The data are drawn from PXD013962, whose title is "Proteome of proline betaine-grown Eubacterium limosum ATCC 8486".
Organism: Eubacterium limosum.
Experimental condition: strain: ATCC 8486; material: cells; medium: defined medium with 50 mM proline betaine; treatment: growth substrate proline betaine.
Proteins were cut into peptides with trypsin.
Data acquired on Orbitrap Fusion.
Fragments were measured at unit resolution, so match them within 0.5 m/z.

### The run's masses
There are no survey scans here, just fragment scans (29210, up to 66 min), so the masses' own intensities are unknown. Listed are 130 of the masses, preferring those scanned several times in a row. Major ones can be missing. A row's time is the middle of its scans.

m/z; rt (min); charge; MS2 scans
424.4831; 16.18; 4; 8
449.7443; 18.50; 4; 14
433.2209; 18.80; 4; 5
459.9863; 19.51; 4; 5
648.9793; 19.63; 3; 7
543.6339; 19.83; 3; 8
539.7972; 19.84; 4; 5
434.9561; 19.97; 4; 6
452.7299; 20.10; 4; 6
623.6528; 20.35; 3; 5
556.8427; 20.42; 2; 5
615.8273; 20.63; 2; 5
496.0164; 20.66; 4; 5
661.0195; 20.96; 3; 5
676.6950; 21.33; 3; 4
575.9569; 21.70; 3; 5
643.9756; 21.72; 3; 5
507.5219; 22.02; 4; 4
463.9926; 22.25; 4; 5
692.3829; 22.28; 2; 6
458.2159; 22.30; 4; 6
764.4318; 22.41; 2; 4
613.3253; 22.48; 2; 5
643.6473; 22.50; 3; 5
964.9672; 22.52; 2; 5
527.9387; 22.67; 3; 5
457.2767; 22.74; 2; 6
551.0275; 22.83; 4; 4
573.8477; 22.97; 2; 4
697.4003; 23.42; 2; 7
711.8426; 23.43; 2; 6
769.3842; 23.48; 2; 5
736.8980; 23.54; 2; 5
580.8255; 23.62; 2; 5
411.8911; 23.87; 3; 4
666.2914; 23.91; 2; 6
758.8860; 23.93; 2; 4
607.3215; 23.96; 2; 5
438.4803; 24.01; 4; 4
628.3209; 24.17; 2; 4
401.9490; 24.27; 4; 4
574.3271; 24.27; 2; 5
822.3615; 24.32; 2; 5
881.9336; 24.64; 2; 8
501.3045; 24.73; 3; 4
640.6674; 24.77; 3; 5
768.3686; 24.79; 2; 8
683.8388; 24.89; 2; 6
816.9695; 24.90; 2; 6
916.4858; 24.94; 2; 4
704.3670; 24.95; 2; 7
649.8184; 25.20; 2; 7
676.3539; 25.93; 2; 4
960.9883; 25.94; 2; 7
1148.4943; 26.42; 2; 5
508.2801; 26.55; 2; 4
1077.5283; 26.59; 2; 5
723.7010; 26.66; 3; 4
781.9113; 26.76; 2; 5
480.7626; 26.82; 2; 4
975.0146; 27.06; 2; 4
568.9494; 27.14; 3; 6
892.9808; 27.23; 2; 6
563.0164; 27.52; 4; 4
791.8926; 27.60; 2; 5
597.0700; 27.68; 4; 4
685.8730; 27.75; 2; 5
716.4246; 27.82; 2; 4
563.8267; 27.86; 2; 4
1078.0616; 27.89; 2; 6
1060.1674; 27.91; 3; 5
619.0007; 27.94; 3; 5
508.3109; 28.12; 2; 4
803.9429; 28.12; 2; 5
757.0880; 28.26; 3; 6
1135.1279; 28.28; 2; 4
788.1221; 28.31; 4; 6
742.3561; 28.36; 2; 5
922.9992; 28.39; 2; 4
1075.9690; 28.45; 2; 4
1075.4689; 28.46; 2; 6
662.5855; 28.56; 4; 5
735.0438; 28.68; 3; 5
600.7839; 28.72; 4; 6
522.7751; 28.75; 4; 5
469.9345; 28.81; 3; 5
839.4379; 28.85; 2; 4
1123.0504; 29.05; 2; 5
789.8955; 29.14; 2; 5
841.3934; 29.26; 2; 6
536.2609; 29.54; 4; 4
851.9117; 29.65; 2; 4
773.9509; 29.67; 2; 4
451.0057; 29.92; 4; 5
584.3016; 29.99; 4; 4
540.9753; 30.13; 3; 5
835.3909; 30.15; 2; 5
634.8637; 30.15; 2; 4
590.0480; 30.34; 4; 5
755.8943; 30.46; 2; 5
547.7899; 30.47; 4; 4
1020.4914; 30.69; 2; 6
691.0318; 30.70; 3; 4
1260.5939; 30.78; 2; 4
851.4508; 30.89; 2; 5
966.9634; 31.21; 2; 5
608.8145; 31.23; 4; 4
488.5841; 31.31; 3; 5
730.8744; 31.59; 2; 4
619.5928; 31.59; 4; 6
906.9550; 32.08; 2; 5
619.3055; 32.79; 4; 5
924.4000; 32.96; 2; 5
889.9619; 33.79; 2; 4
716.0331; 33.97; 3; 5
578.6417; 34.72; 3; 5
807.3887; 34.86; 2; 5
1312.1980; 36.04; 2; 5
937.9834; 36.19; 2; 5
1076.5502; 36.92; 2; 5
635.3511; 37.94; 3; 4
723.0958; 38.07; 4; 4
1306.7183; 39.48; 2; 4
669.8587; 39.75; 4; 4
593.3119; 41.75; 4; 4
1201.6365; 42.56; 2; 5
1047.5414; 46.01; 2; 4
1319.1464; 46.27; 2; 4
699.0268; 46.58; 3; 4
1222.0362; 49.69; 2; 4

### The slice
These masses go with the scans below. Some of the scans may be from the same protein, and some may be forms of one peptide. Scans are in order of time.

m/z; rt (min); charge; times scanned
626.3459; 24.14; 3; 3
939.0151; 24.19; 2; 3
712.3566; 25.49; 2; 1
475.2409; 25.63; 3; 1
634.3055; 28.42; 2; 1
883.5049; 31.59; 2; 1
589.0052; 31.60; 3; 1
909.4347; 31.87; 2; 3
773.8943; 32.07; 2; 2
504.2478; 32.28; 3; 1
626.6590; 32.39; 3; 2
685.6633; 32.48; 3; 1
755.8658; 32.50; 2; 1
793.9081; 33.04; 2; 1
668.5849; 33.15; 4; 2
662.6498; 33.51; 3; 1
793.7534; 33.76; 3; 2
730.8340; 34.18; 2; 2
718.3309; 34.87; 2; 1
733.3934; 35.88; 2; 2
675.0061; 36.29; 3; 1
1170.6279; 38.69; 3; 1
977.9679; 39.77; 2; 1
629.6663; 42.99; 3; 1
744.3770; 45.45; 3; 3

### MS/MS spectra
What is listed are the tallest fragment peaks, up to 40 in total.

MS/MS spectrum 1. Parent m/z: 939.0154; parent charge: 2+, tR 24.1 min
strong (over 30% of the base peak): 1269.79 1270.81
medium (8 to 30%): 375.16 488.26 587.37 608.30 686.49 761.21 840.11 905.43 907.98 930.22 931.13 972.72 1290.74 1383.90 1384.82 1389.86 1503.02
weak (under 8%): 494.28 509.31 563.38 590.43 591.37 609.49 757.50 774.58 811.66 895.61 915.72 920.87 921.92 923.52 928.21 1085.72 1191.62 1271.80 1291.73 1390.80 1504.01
Annotated peaks: 375.16 y5 | 488.26 y6 | 494.28 b5 | 587.37 y7 | 590.43 b6-H2O | 591.37 b6-NH3 | 608.30 b6 | 609.49 b6 13C | 686.49 y8 | 757.50 y9 | 761.21 y16^2+ | 774.58 b8-H2O | 811.66 y17^2+ | 840.11 y18^2+ | 905.43 b9 | 930.22 precursor-H2O^2+ | 972.72 y11 | 1085.72 y12 | 1191.62 b12 | 1269.79 y14 | 1270.81 y14 13C | 1290.74 b13 | 1291.73 b13 13C | 1383.90 y15 | 1384.82 y15 13C | 1389.86 b14 | 1390.80 b14 13C | 1503.02 b15 | 1504.01 b15 13C
Peptide matches:
#1 VVGTHNPSLNTAVVIGGGGK | 0.99
From: Fe/B12 periplasmic-binding domain-containing protein (B2M23_20370, A0AAC9QXW7)

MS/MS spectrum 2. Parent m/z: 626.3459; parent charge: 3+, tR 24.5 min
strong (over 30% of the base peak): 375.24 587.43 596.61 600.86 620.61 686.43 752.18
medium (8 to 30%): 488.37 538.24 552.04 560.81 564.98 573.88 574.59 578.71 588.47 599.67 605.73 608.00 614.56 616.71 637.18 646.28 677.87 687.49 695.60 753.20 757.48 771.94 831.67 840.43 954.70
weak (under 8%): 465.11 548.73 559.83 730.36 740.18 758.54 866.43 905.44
Same neutral mass as scan 1, at another charge and at about the same time. Recurring here: that scan's b9, y5, y6, y7, y8 and y9.
Annotated peaks: 375.24 y5 | 488.37 y6 | 552.04 b11-H2O^2+ | 560.81 b11^2+ | 587.43 y7 | 588.47 y7 13C | 596.61 b12^2+ | 620.61 precursor-H2O^3+ | 686.43 y8 | 687.49 y8 13C | 695.60 b14^2+ | 752.18 b15^2+ | 757.48 y9 | 758.54 y9 13C | 866.43 b19^2+ | 905.44 b9
Peptide matches:
#1 VVGTHNPSLNTAVVIGGGGK | 0.90
From: Fe/B12 periplasmic-binding domain-containing protein (B2M23_20370, A0AAC9QXW7)

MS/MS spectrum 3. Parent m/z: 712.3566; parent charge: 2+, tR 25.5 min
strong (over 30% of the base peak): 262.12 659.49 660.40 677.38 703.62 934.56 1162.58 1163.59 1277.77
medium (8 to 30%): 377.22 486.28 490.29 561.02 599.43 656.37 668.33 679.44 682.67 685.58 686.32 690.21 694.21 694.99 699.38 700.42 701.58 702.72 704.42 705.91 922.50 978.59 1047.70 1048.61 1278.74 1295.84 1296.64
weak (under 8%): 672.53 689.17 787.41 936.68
Annotated peaks: 262.12 y2 | 377.22 y3 | 486.28 b4 | 490.29 y4 | 599.43 b5 | 672.53 a6 | 700.42 b6 | 701.58 b6 13C | 703.62 precursor-H2O^2+ | 787.41 b7 | 934.56 b8 | 1047.70 b9 | 1048.61 b9 13C | 1162.58 b10 | 1163.59 b10 13C | 1277.77 b11 | 1278.74 b11 13C
Peptide matches:
#1 RAEEITSFIDDK | 0.99
From: Fe/B12 periplasmic-binding domain-containing protein (B2M23_20370, A0AAC9QXW7)

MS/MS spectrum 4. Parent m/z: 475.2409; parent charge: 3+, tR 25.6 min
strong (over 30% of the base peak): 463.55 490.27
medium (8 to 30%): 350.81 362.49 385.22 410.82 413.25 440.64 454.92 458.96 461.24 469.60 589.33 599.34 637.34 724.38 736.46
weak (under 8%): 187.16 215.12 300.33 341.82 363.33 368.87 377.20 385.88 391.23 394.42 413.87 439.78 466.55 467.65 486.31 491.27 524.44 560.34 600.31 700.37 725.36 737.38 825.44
Same neutral mass as scan 3, in a different charge state and at about the same time. Recurring here: scan 3's b4, b5, b6, y3 and y4.
Annotated peaks: 300.33 b5^2+ | 341.82 b6-H2O^2+ | 350.81 b6^2+ | 362.49 y6^2+ | 377.20 y3 | 385.22 b7-H2O^2+ | 394.42 b7^2+ | 413.25 y7^2+ | 458.96 b8-H2O^2+ | 461.24 y8-NH3^2+ or y8-H2O^2+ | 486.31 b4 | 490.27 y4 | 491.27 y4 13C | 524.44 b9^2+ | 599.34 b5 | 600.31 b5 13C | 637.34 y5 | 700.37 b6 | 724.38 y6 | 725.36 y6 13C | 825.44 y7
Peptide matches:
#1 RAEEITSFIDDK | 0.99
From: Fe/B12 periplasmic-binding domain-containing protein (B2M23_20370, A0AAC9QXW7)

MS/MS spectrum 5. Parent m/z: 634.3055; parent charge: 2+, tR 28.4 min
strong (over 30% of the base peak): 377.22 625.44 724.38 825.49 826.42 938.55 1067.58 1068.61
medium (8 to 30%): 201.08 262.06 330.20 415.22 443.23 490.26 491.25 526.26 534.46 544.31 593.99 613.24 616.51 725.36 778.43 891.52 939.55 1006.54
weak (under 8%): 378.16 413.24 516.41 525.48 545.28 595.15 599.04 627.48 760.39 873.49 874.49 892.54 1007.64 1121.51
Compared with scan 3, the neutral mass is about 156.10 Da lighter. Recurring here: scan 3's y2, y3 and y4. Moved by the same mass: that scan's b4 to 330.20 (b3 here), b5 to 443.23 (b4 here), b6 to 544.31 (b5 here), b8 to 778.43 (b7 here), b9 to 891.52 (b8 here).
Annotated peaks: 201.08 b2 | 262.06 y2 | 330.20 b3 | 377.22 y3 | 378.16 y3 13C | 413.24 y7^2+ | 415.22 a4 | 443.23 b4 | 490.26 y4 | 491.25 y4 13C | 516.41 a5 | 525.48 y9-H2O^2+ | 526.26 b5-H2O | 534.46 y9^2+ | 544.31 b5 | 545.28 b5 13C | 599.04 y10^2+ | 613.24 b6-H2O | 625.44 precursor-H2O^2+ | 724.38 y6 | 725.36 y6 13C | 760.39 b7-H2O | 778.43 b7 | 825.49 y7 | 826.42 y7 13C | 873.49 b8-H2O | 891.52 b8 | 892.54 b8 13C | 938.55 y8 | 939.55 y8 13C | 1006.54 b9 | 1007.64 b9 13C | 1067.58 y9 | 1068.61 y9 13C | 1121.51 b10
Peptide matches:
#1 AEEITSFIDDK | 0.99
From: Fe/B12 periplasmic-binding domain-containing protein (B2M23_20370, A0AAC9QXW7)

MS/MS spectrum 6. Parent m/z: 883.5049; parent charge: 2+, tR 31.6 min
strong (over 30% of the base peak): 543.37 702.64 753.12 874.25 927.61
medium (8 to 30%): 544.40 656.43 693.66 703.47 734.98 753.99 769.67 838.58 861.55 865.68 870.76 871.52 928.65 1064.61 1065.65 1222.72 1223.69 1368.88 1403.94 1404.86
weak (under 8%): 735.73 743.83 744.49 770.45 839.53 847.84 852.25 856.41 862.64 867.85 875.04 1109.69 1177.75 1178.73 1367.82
Annotated peaks: 543.37 y5 | 544.40 y5 13C | 656.43 y6 | 693.66 y13-H2O^2+ | 702.64 y13^2+ | 753.12 y14^2+ | 769.67 y7 | 838.58 b7 | 839.53 b7 13C | 870.76 y8 | 874.25 precursor-H2O^2+ | 927.61 y9 | 928.65 y9 13C | 1064.61 y10 | 1065.65 y10 13C | 1109.69 b10 | 1177.75 y11 | 1222.72 b11 | 1223.69 b11 13C | 1403.94 y13 | 1404.86 y13 13C
Peptide matches:
#1 FITPELHGTILPGITR via the M+1 peak | 0.99
From: Branched-chain-amino-acid aminotransferase (B2M23_04105, A0AAC9W5C7)

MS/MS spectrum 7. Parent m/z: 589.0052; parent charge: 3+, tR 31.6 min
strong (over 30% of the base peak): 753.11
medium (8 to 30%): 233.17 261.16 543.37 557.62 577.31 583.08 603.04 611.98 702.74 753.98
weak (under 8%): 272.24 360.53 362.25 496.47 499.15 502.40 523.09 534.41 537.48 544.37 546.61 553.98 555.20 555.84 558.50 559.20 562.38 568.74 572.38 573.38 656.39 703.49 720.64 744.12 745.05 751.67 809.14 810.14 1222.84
Annotated peaks: 233.17 a2 | 261.16 b2 | 272.24 y5^2+ | 362.25 b3 | 502.40 y14^3+ | 543.37 y5 | 544.37 y5 13C | 555.20 b10^2+ | 583.08 precursor-H2O^3+ | 603.04 b11-H2O^2+ | 611.98 b11^2+ | 656.39 y6 | 702.74 y13^2+ | 744.12 y14-H2O^2+ | 753.11 y14^2+ | 1222.84 b11
Peptide matches:
#1 FITPELHGTILPGITR | 0.90
From: Branched-chain-amino-acid aminotransferase (B2M23_04105, A0AAC9W5C7)

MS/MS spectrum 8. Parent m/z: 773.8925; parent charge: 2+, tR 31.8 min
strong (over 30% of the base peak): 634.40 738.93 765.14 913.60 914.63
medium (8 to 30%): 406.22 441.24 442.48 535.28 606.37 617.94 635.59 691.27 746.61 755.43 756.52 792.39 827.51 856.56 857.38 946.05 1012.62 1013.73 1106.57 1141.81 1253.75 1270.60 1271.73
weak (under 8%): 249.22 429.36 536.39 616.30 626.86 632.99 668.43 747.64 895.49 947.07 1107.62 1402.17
Annotated peaks: 249.22 a2 | 406.22 b3 | 441.24 y3 | 535.28 b4 | 606.37 a5 | 616.30 b5-H2O | 626.86 y11-H2O^2+ | 634.40 b5 | 635.59 b5 13C | 668.43 y5 | 691.27 b6 | 755.43 y6 | 765.14 precursor-H2O^2+ | 792.39 b7 | 856.56 y7 | 895.49 y8-H2O | 913.60 y8 | 914.63 y8 13C | 1012.62 y9 | 1013.73 y9 13C | 1106.57 b10 | 1107.62 b10 13C | 1141.81 y10 | 1253.75 b11 | 1270.60 y11
Peptide matches:
#1 YIEEVGTSNIFFK | 0.99
From: Branched-chain-amino-acid aminotransferase (B2M23_04105, A0AAC9W5C7)

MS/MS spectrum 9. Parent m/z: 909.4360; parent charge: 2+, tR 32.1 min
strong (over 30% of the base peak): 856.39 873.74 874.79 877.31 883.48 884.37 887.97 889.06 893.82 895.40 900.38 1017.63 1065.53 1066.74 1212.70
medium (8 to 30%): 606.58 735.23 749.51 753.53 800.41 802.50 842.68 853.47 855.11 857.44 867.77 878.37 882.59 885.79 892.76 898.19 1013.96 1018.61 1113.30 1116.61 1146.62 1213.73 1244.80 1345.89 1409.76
Annotated peaks: 606.58 b5 | 749.51 y7 | 753.53 b6 | 877.31 y8 | 878.37 y8 13C | 900.38 precursor-H2O^2+ | 1065.53 y10 | 1212.70 y11 | 1213.73 y11 13C | 1409.76 b13-H2O or y13-NH3
Peptide matches:
#1 IYDTLFGMQTGTVEDK | 0.90
From: Branched-chain-amino-acid aminotransferase (B2M23_04105, A0AAC9W5C7)

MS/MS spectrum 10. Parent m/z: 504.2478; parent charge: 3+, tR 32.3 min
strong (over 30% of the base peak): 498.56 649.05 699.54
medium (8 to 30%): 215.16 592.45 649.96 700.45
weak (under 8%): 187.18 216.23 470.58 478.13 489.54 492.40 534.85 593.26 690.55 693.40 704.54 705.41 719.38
Annotated peaks: 187.18 a2 | 215.16 b2 | 498.56 precursor-H2O^3+ | 592.45 y9^2+ | 649.05 y10^2+ | 690.55 y11-H2O^2+ | 699.54 y11^2+ | 719.38 b6
Peptide matches:
#1 ITIDEFVDMYHK | 0.99
From: Branched-chain-amino-acid aminotransferase (B2M23_04105, A0AAC9W5C7)

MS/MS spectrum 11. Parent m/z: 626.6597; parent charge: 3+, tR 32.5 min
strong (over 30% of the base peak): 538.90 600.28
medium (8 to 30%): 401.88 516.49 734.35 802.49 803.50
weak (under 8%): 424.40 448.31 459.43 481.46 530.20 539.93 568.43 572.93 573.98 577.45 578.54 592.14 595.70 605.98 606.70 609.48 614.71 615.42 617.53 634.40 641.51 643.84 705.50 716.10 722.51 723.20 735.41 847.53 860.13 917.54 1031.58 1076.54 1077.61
Annotated peaks: 401.88 y7^2+ | 448.31 y4 | 459.43 y8^2+ | 481.46 b8^2+ | 516.49 y9^2+ | 538.90 b9^2+ | 572.93 y10^2+ | 634.40 y5 | 705.50 y6 | 716.10 b12^2+ | 734.35 b6 | 802.49 y7 | 803.50 y7 13C | 847.53 b7 | 917.54 y8 | 1031.58 y9 | 1076.54 b9 | 1077.61 b9 13C
Peptide matches:
#1 YKVDDILNDPAWTSIK | 0.90
From: Fe/B12 periplasmic-binding domain-containing protein (B2M23_20370, A0AAC9QXW7)

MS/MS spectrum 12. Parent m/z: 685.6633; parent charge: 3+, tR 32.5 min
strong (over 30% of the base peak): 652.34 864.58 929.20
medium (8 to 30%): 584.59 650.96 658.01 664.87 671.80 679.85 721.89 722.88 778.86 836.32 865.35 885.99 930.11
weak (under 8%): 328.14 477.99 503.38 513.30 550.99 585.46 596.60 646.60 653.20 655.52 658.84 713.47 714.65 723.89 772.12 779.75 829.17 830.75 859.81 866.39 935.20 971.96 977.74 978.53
Annotated peaks: 328.14 b3 | 584.59 y9^2+ | 652.34 y16^3+ | 658.01 y10^2+ | 679.85 precursor-H2O^3+ | 721.89 y11^2+ | 778.86 y12^2+ | 836.32 y13^2+ | 864.58 y14^2+ or y7 | 929.20 y15^2+ | 977.74 y16^2+
Peptide matches:
#1 TPEGDIQFFRPMENFAR | 0.99
From: Branched-chain-amino-acid aminotransferase (B2M23_04105, A0AAC9W5C7)

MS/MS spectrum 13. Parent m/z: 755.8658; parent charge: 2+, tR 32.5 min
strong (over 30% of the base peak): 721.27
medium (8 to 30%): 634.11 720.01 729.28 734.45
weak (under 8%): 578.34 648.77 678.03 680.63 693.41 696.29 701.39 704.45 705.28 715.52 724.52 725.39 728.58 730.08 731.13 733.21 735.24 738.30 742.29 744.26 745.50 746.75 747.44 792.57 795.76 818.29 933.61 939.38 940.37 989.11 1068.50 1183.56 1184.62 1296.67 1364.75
Annotated peaks: 578.34 y4 | 693.41 y5 | 701.39 b6-H2O | 792.57 y6 | 933.61 b8 | 939.38 y7 | 940.37 y7 13C | 1068.50 y8 | 1183.56 y9 | 1184.62 y9 13C | 1364.75 b11
Peptide matches:
#1 ITIDEFVDMYHK | 0.90
From: Branched-chain-amino-acid aminotransferase (B2M23_04105, A0AAC9W5C7)

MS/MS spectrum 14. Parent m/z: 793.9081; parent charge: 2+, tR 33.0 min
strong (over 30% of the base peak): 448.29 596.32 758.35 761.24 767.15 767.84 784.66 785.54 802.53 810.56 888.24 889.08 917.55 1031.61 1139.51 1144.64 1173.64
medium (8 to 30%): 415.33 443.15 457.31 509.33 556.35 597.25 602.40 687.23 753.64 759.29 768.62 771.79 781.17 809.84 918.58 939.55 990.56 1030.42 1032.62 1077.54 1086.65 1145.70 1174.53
Compared with scan 11, this peptide measures about 291.16 Da lighter. Recurring here: that scan's y4, y7, y8 and y9. Moved by the same mass: scan 11's b6 to 443.15 (b4 here), b7 to 556.35 (b5 here).
Annotated peaks: 415.33 a4 | 443.15 b4 | 448.29 y4 | 556.35 b5 | 784.66 precursor-H2O^2+ | 802.53 y7 | 917.55 y8 | 918.58 y8 13C | 1031.61 y9 | 1032.62 y9 13C | 1139.51 b10 | 1144.64 y10 | 1145.70 y10 13C
Peptide matches:
#1 VDDILNDPAWTSIK | 0.90
From: Fe/B12 periplasmic-binding domain-containing protein (B2M23_20370, A0AAC9QXW7)

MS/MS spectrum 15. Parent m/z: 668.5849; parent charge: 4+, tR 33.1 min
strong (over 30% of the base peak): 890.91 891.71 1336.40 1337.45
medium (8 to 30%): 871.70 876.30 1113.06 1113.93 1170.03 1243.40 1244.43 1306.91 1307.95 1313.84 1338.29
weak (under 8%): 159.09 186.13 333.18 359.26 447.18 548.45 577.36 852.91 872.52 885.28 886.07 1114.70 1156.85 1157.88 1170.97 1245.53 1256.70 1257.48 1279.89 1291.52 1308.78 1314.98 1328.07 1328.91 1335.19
Annotated peaks: nothing assigned
Peptide matches: no reliable match

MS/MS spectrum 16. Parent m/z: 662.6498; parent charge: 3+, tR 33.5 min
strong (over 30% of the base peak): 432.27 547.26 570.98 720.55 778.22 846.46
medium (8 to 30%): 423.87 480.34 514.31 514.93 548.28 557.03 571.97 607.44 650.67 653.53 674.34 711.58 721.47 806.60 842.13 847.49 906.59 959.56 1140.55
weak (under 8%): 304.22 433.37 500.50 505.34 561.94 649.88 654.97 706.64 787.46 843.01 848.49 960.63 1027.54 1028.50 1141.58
Annotated peaks: 304.22 y2 | 423.87 y7^2+ | 432.27 y4 | 433.37 y4 13C | 480.34 y8^2+ | 505.34 b9-H2O^2+ | 514.31 b9^2+ | 547.26 y5 | 548.28 y5 13C | 561.94 b10-H2O^2+ | 570.98 b10^2+ | 654.97 b11-H2O^2+ | 711.58 b12-H2O^2+ | 720.55 b12^2+ | 778.22 b13^2+ | 806.60 b14^2+ | 842.13 b15^2+ | 846.46 y7 | 847.49 y7 13C | 906.59 b16^2+ | 959.56 y8 | 960.63 y8 13C | 1027.54 b9 | 1028.50 b9 13C | 1140.55 b10 | 1141.58 b10 13C
Peptide matches:
#1 AHDEGFEQILWLDGAER | 0.90
From: Branched-chain-amino-acid aminotransferase (B2M23_04105, A0AAC9W5C7)

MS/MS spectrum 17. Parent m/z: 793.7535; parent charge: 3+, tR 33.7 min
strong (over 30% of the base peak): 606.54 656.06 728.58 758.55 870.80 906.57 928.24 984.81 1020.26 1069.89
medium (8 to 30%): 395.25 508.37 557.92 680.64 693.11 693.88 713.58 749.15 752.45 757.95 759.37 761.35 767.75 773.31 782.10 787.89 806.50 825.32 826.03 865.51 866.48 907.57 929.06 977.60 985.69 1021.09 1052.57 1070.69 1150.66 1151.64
Annotated peaks: 395.25 b4-NH3 | 508.37 b5-NH3 | 557.92 y10^2+ | 606.54 y11^2+ | 656.06 y12^2+ | 680.64 y18^3+ | 713.58 y19^3+ | 728.58 b13-H2O^2+ | 749.15 y13^2+ | 752.45 y6 | 787.89 precursor-H2O^3+ | 806.50 y14^2+ | 870.80 y15^2+ | 906.57 y8 | 907.57 y8 13C | 928.24 y16^2+ | 977.60 y9 | 984.81 y17^2+ | 1020.26 y18^2+ | 1052.57 b9-NH3 | 1069.89 y19^2+ | 1150.66 b10-H2O
Peptide matches:
#1 QLVALDQDWVPHAPGTSLYIR | 0.99
From: Branched-chain-amino-acid aminotransferase (B2M23_04105, A0AAC9W5C7)

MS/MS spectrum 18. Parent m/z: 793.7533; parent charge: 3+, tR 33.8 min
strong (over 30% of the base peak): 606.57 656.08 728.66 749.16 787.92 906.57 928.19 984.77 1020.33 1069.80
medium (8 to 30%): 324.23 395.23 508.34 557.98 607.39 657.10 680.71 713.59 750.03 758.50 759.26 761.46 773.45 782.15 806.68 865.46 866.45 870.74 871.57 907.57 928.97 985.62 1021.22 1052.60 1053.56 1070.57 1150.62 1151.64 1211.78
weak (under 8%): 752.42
The same precursor as scan 17 and at about the same time. The peaks in common include that scan's y14^2+, y15^2+, y16^2+, y17^2+, y18^2+, y18^3+, y19^2+ and y19^3+.
Annotated peaks: 324.23 b3-NH3 | 395.23 b4-NH3 | 508.34 b5-NH3 | 557.98 y10^2+ | 606.57 y11^2+ | 656.08 y12^2+ | 680.71 y18^3+ | 713.59 y19^3+ | 728.66 b13-H2O^2+ | 749.16 y13^2+ | 752.42 y6 | 787.92 precursor-H2O^3+ | 806.68 y14^2+ | 870.74 y15^2+ | 906.57 y8 | 907.57 y8 13C | 928.19 y16^2+ | 984.77 y17^2+ | 1020.33 y18^2+ | 1052.60 b9-NH3 | 1053.56 b9-NH3 13C | 1069.80 y19^2+ | 1150.62 b10-H2O | 1211.78 y11
Peptide matches:
#1 QLVALDQDWVPHAPGTSLYIR | 0.99
From: Branched-chain-amino-acid aminotransferase (B2M23_04105, A0AAC9W5C7)

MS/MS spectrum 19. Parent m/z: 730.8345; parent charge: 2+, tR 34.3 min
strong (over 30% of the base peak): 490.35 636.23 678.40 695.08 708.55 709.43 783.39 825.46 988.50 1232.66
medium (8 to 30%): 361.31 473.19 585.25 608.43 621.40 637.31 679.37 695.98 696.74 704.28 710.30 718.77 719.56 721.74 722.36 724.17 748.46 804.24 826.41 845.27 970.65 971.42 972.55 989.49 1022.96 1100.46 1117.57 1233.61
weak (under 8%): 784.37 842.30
Annotated peaks: 361.31 y3 | 473.19 b4 | 490.35 y4 | 621.40 y5 | 636.23 b5 | 637.31 b5 13C | 678.40 y6 | 679.37 y6 13C | 721.74 precursor-H2O^2+ | 783.39 b6 | 784.37 b6 13C | 825.46 y7 | 826.41 y7 13C | 971.42 b8 | 972.55 b8 13C | 988.50 y8 | 989.49 y8 13C | 1100.46 b9 | 1117.57 y9 | 1232.66 y10 | 1233.61 y10 13C
Peptide matches:
#1 DIDEYFGMETLK | 0.99
From: Small ribosomal subunit protein uS9 (rpsI, A0AAC9W2T3)

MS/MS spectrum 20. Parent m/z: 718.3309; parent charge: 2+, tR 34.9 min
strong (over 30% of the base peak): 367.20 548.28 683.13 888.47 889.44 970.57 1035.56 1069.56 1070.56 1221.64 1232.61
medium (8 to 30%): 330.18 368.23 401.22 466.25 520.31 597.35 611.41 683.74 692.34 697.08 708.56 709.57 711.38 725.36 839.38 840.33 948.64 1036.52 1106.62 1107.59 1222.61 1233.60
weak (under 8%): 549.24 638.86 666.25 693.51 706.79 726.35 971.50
Annotated peaks: 330.18 b3 | 367.20 y3 | 368.23 y3 13C | 401.22 b4 | 466.25 y4 | 520.31 a5 | 548.28 b5 | 549.24 b5 13C | 597.35 y5 | 611.41 y10^2+ | 709.57 precursor-H2O^2+ | 711.38 b6 | 725.36 y6 | 726.35 y6 13C | 839.38 b7 | 840.33 b7 13C | 888.47 y7 | 889.44 y7 13C | 970.57 b8 | 971.50 b8 13C | 1035.56 y8 | 1036.52 y8 13C | 1069.56 b9 | 1070.56 b9 13C | 1106.62 y9 | 1107.59 y9 13C | 1221.64 y10 | 1222.61 y10 13C | 1232.61 b10 | 1233.60 b10 13C
Peptide matches:
#1 DVDAFYQMVYGK | 0.99
From: Fe/B12 periplasmic-binding domain-containing protein (B2M23_20370, A0AAC9QXW7)

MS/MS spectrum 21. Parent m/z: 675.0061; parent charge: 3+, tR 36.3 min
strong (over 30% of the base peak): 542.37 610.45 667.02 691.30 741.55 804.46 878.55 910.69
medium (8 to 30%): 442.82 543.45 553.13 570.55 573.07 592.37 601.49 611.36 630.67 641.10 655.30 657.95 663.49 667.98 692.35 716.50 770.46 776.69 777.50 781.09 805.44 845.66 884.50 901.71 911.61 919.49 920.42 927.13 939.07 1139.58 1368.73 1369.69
Annotated peaks: 442.82 y8^2+ | 542.37 y5 | 543.45 y5 13C | 553.13 y10^2+ | 570.55 b10^2+ | 592.37 b5 | 601.49 y11-H2O^2+ | 610.45 y11^2+ | 655.30 y6 | 657.95 y12-H2O^2+ | 667.02 y12^2+ | 691.30 b6 | 692.35 b6 13C | 716.50 y13^2+ | 741.55 b13^2+ | 770.46 y7 | 781.09 y14^2+ or b14-H2O^2+ | 804.46 b7 | 805.44 b7 13C | 845.66 y15^2+ | 884.50 y8 | 910.69 b16^2+ | 919.49 b8 | 920.42 b8 13C | 927.13 y16^2+ | 939.07 b17^2+ | 1139.58 b10 | 1368.73 b12 | 1369.69 b12 13C
Peptide matches:
#1 GLYEEVIDGYNDLPQIGK | 0.99
From: Fe/B12 periplasmic-binding domain-containing protein (B2M23_20370, A0AAC9QXW7)

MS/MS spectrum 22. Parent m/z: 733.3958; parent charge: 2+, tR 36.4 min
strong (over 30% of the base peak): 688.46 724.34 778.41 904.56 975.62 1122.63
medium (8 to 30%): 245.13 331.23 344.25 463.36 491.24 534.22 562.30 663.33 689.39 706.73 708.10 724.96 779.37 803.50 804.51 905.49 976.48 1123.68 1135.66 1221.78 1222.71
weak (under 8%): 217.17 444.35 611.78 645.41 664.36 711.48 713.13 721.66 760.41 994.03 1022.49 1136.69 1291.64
Annotated peaks: 217.17 a2 | 245.13 b2 | 331.23 y3 | 344.25 b3 | 444.35 y4 | 463.36 a4 | 491.24 b4 | 562.30 b5 | 645.41 b6-H2O | 663.33 b6 | 664.36 b6 13C | 688.46 y6 | 689.39 y6 13C | 724.34 precursor-H2O^2+ | 760.41 b7-H2O | 778.41 b7 | 779.37 b7 13C | 803.50 y7 | 804.51 y7 13C | 904.56 y8 | 905.49 y8 13C | 975.62 y9 | 976.48 y9 13C | 1022.49 b9 | 1122.63 y10 | 1123.68 y10 13C | 1135.66 b10 | 1136.69 b10 13C | 1221.78 y11 | 1222.71 y11 13C | 1291.64 b12
Peptide matches:
#1 PFVFATDPFIGVR | 0.99
From: Branched-chain-amino-acid aminotransferase (B2M23_04105, A0AAC9W5C7)

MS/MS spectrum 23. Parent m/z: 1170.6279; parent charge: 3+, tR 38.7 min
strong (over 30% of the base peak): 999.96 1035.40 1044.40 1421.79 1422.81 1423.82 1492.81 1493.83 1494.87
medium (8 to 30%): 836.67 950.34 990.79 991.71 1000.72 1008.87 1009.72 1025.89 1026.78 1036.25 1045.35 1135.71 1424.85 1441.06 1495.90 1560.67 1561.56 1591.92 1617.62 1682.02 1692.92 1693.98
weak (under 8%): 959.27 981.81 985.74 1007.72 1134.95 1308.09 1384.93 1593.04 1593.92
Annotated peaks: 959.27 b20^2+ | 990.79 y18^2+ | 1007.72 y8 | 1008.87 b21^2+ | 1044.40 b22^2+ | 1308.09 b27^2+ | 1384.93 y26^2+ | 1421.79 y12 | 1422.81 y12 13C | 1492.81 y13 | 1493.83 y13 13C | 1560.67 b31^2+ | 1591.92 y14 | 1593.04 y14 13C | 1692.92 y15 | 1693.98 y15 13C
Peptide matches:
#1 VGAASEKPSILFLGGTSSLTVAPDAMIQTYIIEK via the M+2 peak | 0.90
From: Fe/B12 periplasmic-binding domain-containing protein (B2M23_20370, A0AAC9QXW7)

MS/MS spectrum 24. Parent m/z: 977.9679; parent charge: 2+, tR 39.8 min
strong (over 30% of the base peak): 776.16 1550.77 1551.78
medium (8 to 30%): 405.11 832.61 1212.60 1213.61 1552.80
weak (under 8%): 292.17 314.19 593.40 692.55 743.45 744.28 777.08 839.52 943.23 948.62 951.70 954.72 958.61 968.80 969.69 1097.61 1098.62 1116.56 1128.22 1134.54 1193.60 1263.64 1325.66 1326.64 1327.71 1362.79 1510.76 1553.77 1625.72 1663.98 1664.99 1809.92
Annotated peaks: 292.17 b2 | 314.19 y3-NH3 | 405.11 b3 | 593.40 y5 | 692.55 y6 | 743.45 b6 | 744.28 b6 13C | 776.16 y13^2+ | 832.61 y14^2+ | 839.52 y7 | 951.70 y8-NH3 | 1097.61 y9 | 1116.56 b9 | 1212.60 y10 | 1213.61 y10 13C | 1263.64 b10 | 1325.66 y11 | 1326.64 y11 13C | 1362.79 b11 | 1550.77 y13 | 1551.78 y13 13C | 1663.98 y14 | 1664.99 y14 13C
Peptide matches:
#1 MC(+57.02)IPQIDEEFVFDALK | 0.99
From: Branched-chain-amino-acid aminotransferase (B2M23_04105, A0AAC9W5C7)

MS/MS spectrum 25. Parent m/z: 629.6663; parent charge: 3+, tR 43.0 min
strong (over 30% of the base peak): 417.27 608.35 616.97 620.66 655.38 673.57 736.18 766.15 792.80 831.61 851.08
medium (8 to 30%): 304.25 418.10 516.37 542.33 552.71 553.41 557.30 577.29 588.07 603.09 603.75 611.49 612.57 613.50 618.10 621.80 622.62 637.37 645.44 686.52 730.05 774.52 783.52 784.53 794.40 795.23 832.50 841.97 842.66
Annotated peaks: 304.25 y2 | 417.27 y3 | 418.10 y3 13C | 516.37 y4 | 542.33 b5 | 552.71 y9^2+ | 557.30 b10^2+ | 616.97 y10^2+ | 645.44 y5 | 655.38 b6 | 673.57 y11^2+ | 686.52 b12^2+ | 730.05 y12^2+ | 736.18 b13^2+ | 774.52 y6 | 783.52 b7 | 792.80 b14^2+ | 794.40 y13^2+ | 831.61 y7 | 832.50 y7 13C | 851.08 y14^2+
Peptide matches:
#1 SVIELLQSWGEEVIER | 0.99
From: Branched-chain-amino-acid aminotransferase (B2M23_04105, A0AAC9W5C7)

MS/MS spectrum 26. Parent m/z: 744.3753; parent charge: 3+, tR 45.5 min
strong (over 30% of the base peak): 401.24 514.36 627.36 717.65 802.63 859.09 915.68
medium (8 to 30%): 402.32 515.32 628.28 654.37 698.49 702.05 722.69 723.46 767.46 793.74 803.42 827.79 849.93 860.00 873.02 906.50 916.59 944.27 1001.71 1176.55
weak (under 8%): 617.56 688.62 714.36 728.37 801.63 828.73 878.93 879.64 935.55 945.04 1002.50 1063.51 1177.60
Annotated peaks: 401.24 y3 | 402.32 y3 13C | 514.36 y4 | 515.32 y4 13C | 617.56 b11^2+ | 627.36 y5 | 628.28 y5 13C | 698.49 y6 | 714.36 y13^2+ | 802.63 b15^2+ | 849.93 b16-H2O^2+ | 859.09 b16^2+ | 878.93 y16^2+ | 906.50 b17-H2O^2+ or a8 | 915.68 b17^2+ | 935.55 y17-H2O^2+ | 1001.71 y18^2+ | 1063.51 b9 | 1176.55 b10 | 1177.60 b10 13C
Peptide matches:
#1 DINMETVMELGADLAILPER via the M+1 peak | 0.99
From: Fe/B12 periplasmic-binding domain-containing protein (B2M23_20370, A0AAC9QXW7)

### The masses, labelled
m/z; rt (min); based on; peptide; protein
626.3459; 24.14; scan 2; VVGTHNPSLNTAVVIGGGGK; Fe/B12 periplasmic-binding domain-containing protein (A0AAC9QXW7)
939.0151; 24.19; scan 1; VVGTHNPSLNTAVVIGGGGK; Fe/B12 periplasmic-binding domain-containing protein (A0AAC9QXW7)
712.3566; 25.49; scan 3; RAEEITSFIDDK; Fe/B12 periplasmic-binding domain-containing protein (A0AAC9QXW7)
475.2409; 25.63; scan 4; RAEEITSFIDDK; Fe/B12 periplasmic-binding domain-containing protein (A0AAC9QXW7)
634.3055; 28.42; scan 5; AEEITSFIDDK; Fe/B12 periplasmic-binding domain-containing protein (A0AAC9QXW7)
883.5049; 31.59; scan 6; FITPELHGTILPGITR via the M+1 peak; Branched-chain-amino-acid aminotransferase (A0AAC9W5C7)
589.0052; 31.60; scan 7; FITPELHGTILPGITR; Branched-chain-amino-acid aminotransferase (A0AAC9W5C7)
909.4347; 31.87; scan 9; IYDTLFGMQTGTVEDK; Branched-chain-amino-acid aminotransferase (A0AAC9W5C7)
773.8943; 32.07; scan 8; YIEEVGTSNIFFK; Branched-chain-amino-acid aminotransferase (A0AAC9W5C7)
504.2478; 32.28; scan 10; ITIDEFVDMYHK; Branched-chain-amino-acid aminotransferase (A0AAC9W5C7)
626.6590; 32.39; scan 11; YKVDDILNDPAWTSIK; Fe/B12 periplasmic-binding domain-containing protein (A0AAC9QXW7)
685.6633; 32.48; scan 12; TPEGDIQFFRPMENFAR; Branched-chain-amino-acid aminotransferase (A0AAC9W5C7)
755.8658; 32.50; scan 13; ITIDEFVDMYHK; Branched-chain-amino-acid aminotransferase (A0AAC9W5C7)
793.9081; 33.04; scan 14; VDDILNDPAWTSIK; Fe/B12 periplasmic-binding domain-containing protein (A0AAC9QXW7)
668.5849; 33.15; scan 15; no label; -
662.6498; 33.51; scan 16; AHDEGFEQILWLDGAER; Branched-chain-amino-acid aminotransferase (A0AAC9W5C7)
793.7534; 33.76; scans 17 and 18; QLVALDQDWVPHAPGTSLYIR; Branched-chain-amino-acid aminotransferase (A0AAC9W5C7)
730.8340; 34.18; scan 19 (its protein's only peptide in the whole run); DIDEYFGMETLK; rpsI (rests on one peptide)
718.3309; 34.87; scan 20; DVDAFYQMVYGK; Fe/B12 periplasmic-binding domain-containing protein (A0AAC9QXW7)
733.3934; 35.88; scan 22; PFVFATDPFIGVR; Branched-chain-amino-acid aminotransferase (A0AAC9W5C7)
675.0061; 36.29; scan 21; GLYEEVIDGYNDLPQIGK; Fe/B12 periplasmic-binding domain-containing protein (A0AAC9QXW7)
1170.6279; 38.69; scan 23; VGAASEKPSILFLGGTSSLTVAPDAMIQTYIIEK via the M+2 peak; Fe/B12 periplasmic-binding domain-containing protein (A0AAC9QXW7)
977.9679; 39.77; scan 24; MC(+57.02)IPQIDEEFVFDALK; Branched-chain-amino-acid aminotransferase (A0AAC9W5C7)
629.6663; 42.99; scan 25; SVIELLQSWGEEVIER; Branched-chain-amino-acid aminotransferase (A0AAC9W5C7)
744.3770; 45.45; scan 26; DINMETVMELGADLAILPER via the M+1 peak; Fe/B12 periplasmic-binding domain-containing protein (A0AAC9QXW7)

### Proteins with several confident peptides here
- Scans 1, 2, 3, 4, 5, 11, 14, 20, 21, 23 and 26: 9 peptides of Fe/B12 periplasmic-binding domain-containing protein (B2M23_20370, A0AAC9QXW7). These scans cover residues 55-74, 87-104, 107-126, 170-181, 189-222, 262-277 and 325-336 of its 346 residues.
- Scans 6, 7, 8, 9, 10, 12, 13, 16, 17, 18, 22, 24 and 25: 10 peptides of Branched-chain-amino-acid aminotransferase (B2M23_04105, A0AAC9W5C7). These scans cover residues 76-92, 100-149, 209-225, 227-239, 244-259, 261-276, 278-289 and 331-346 of its 353 residues.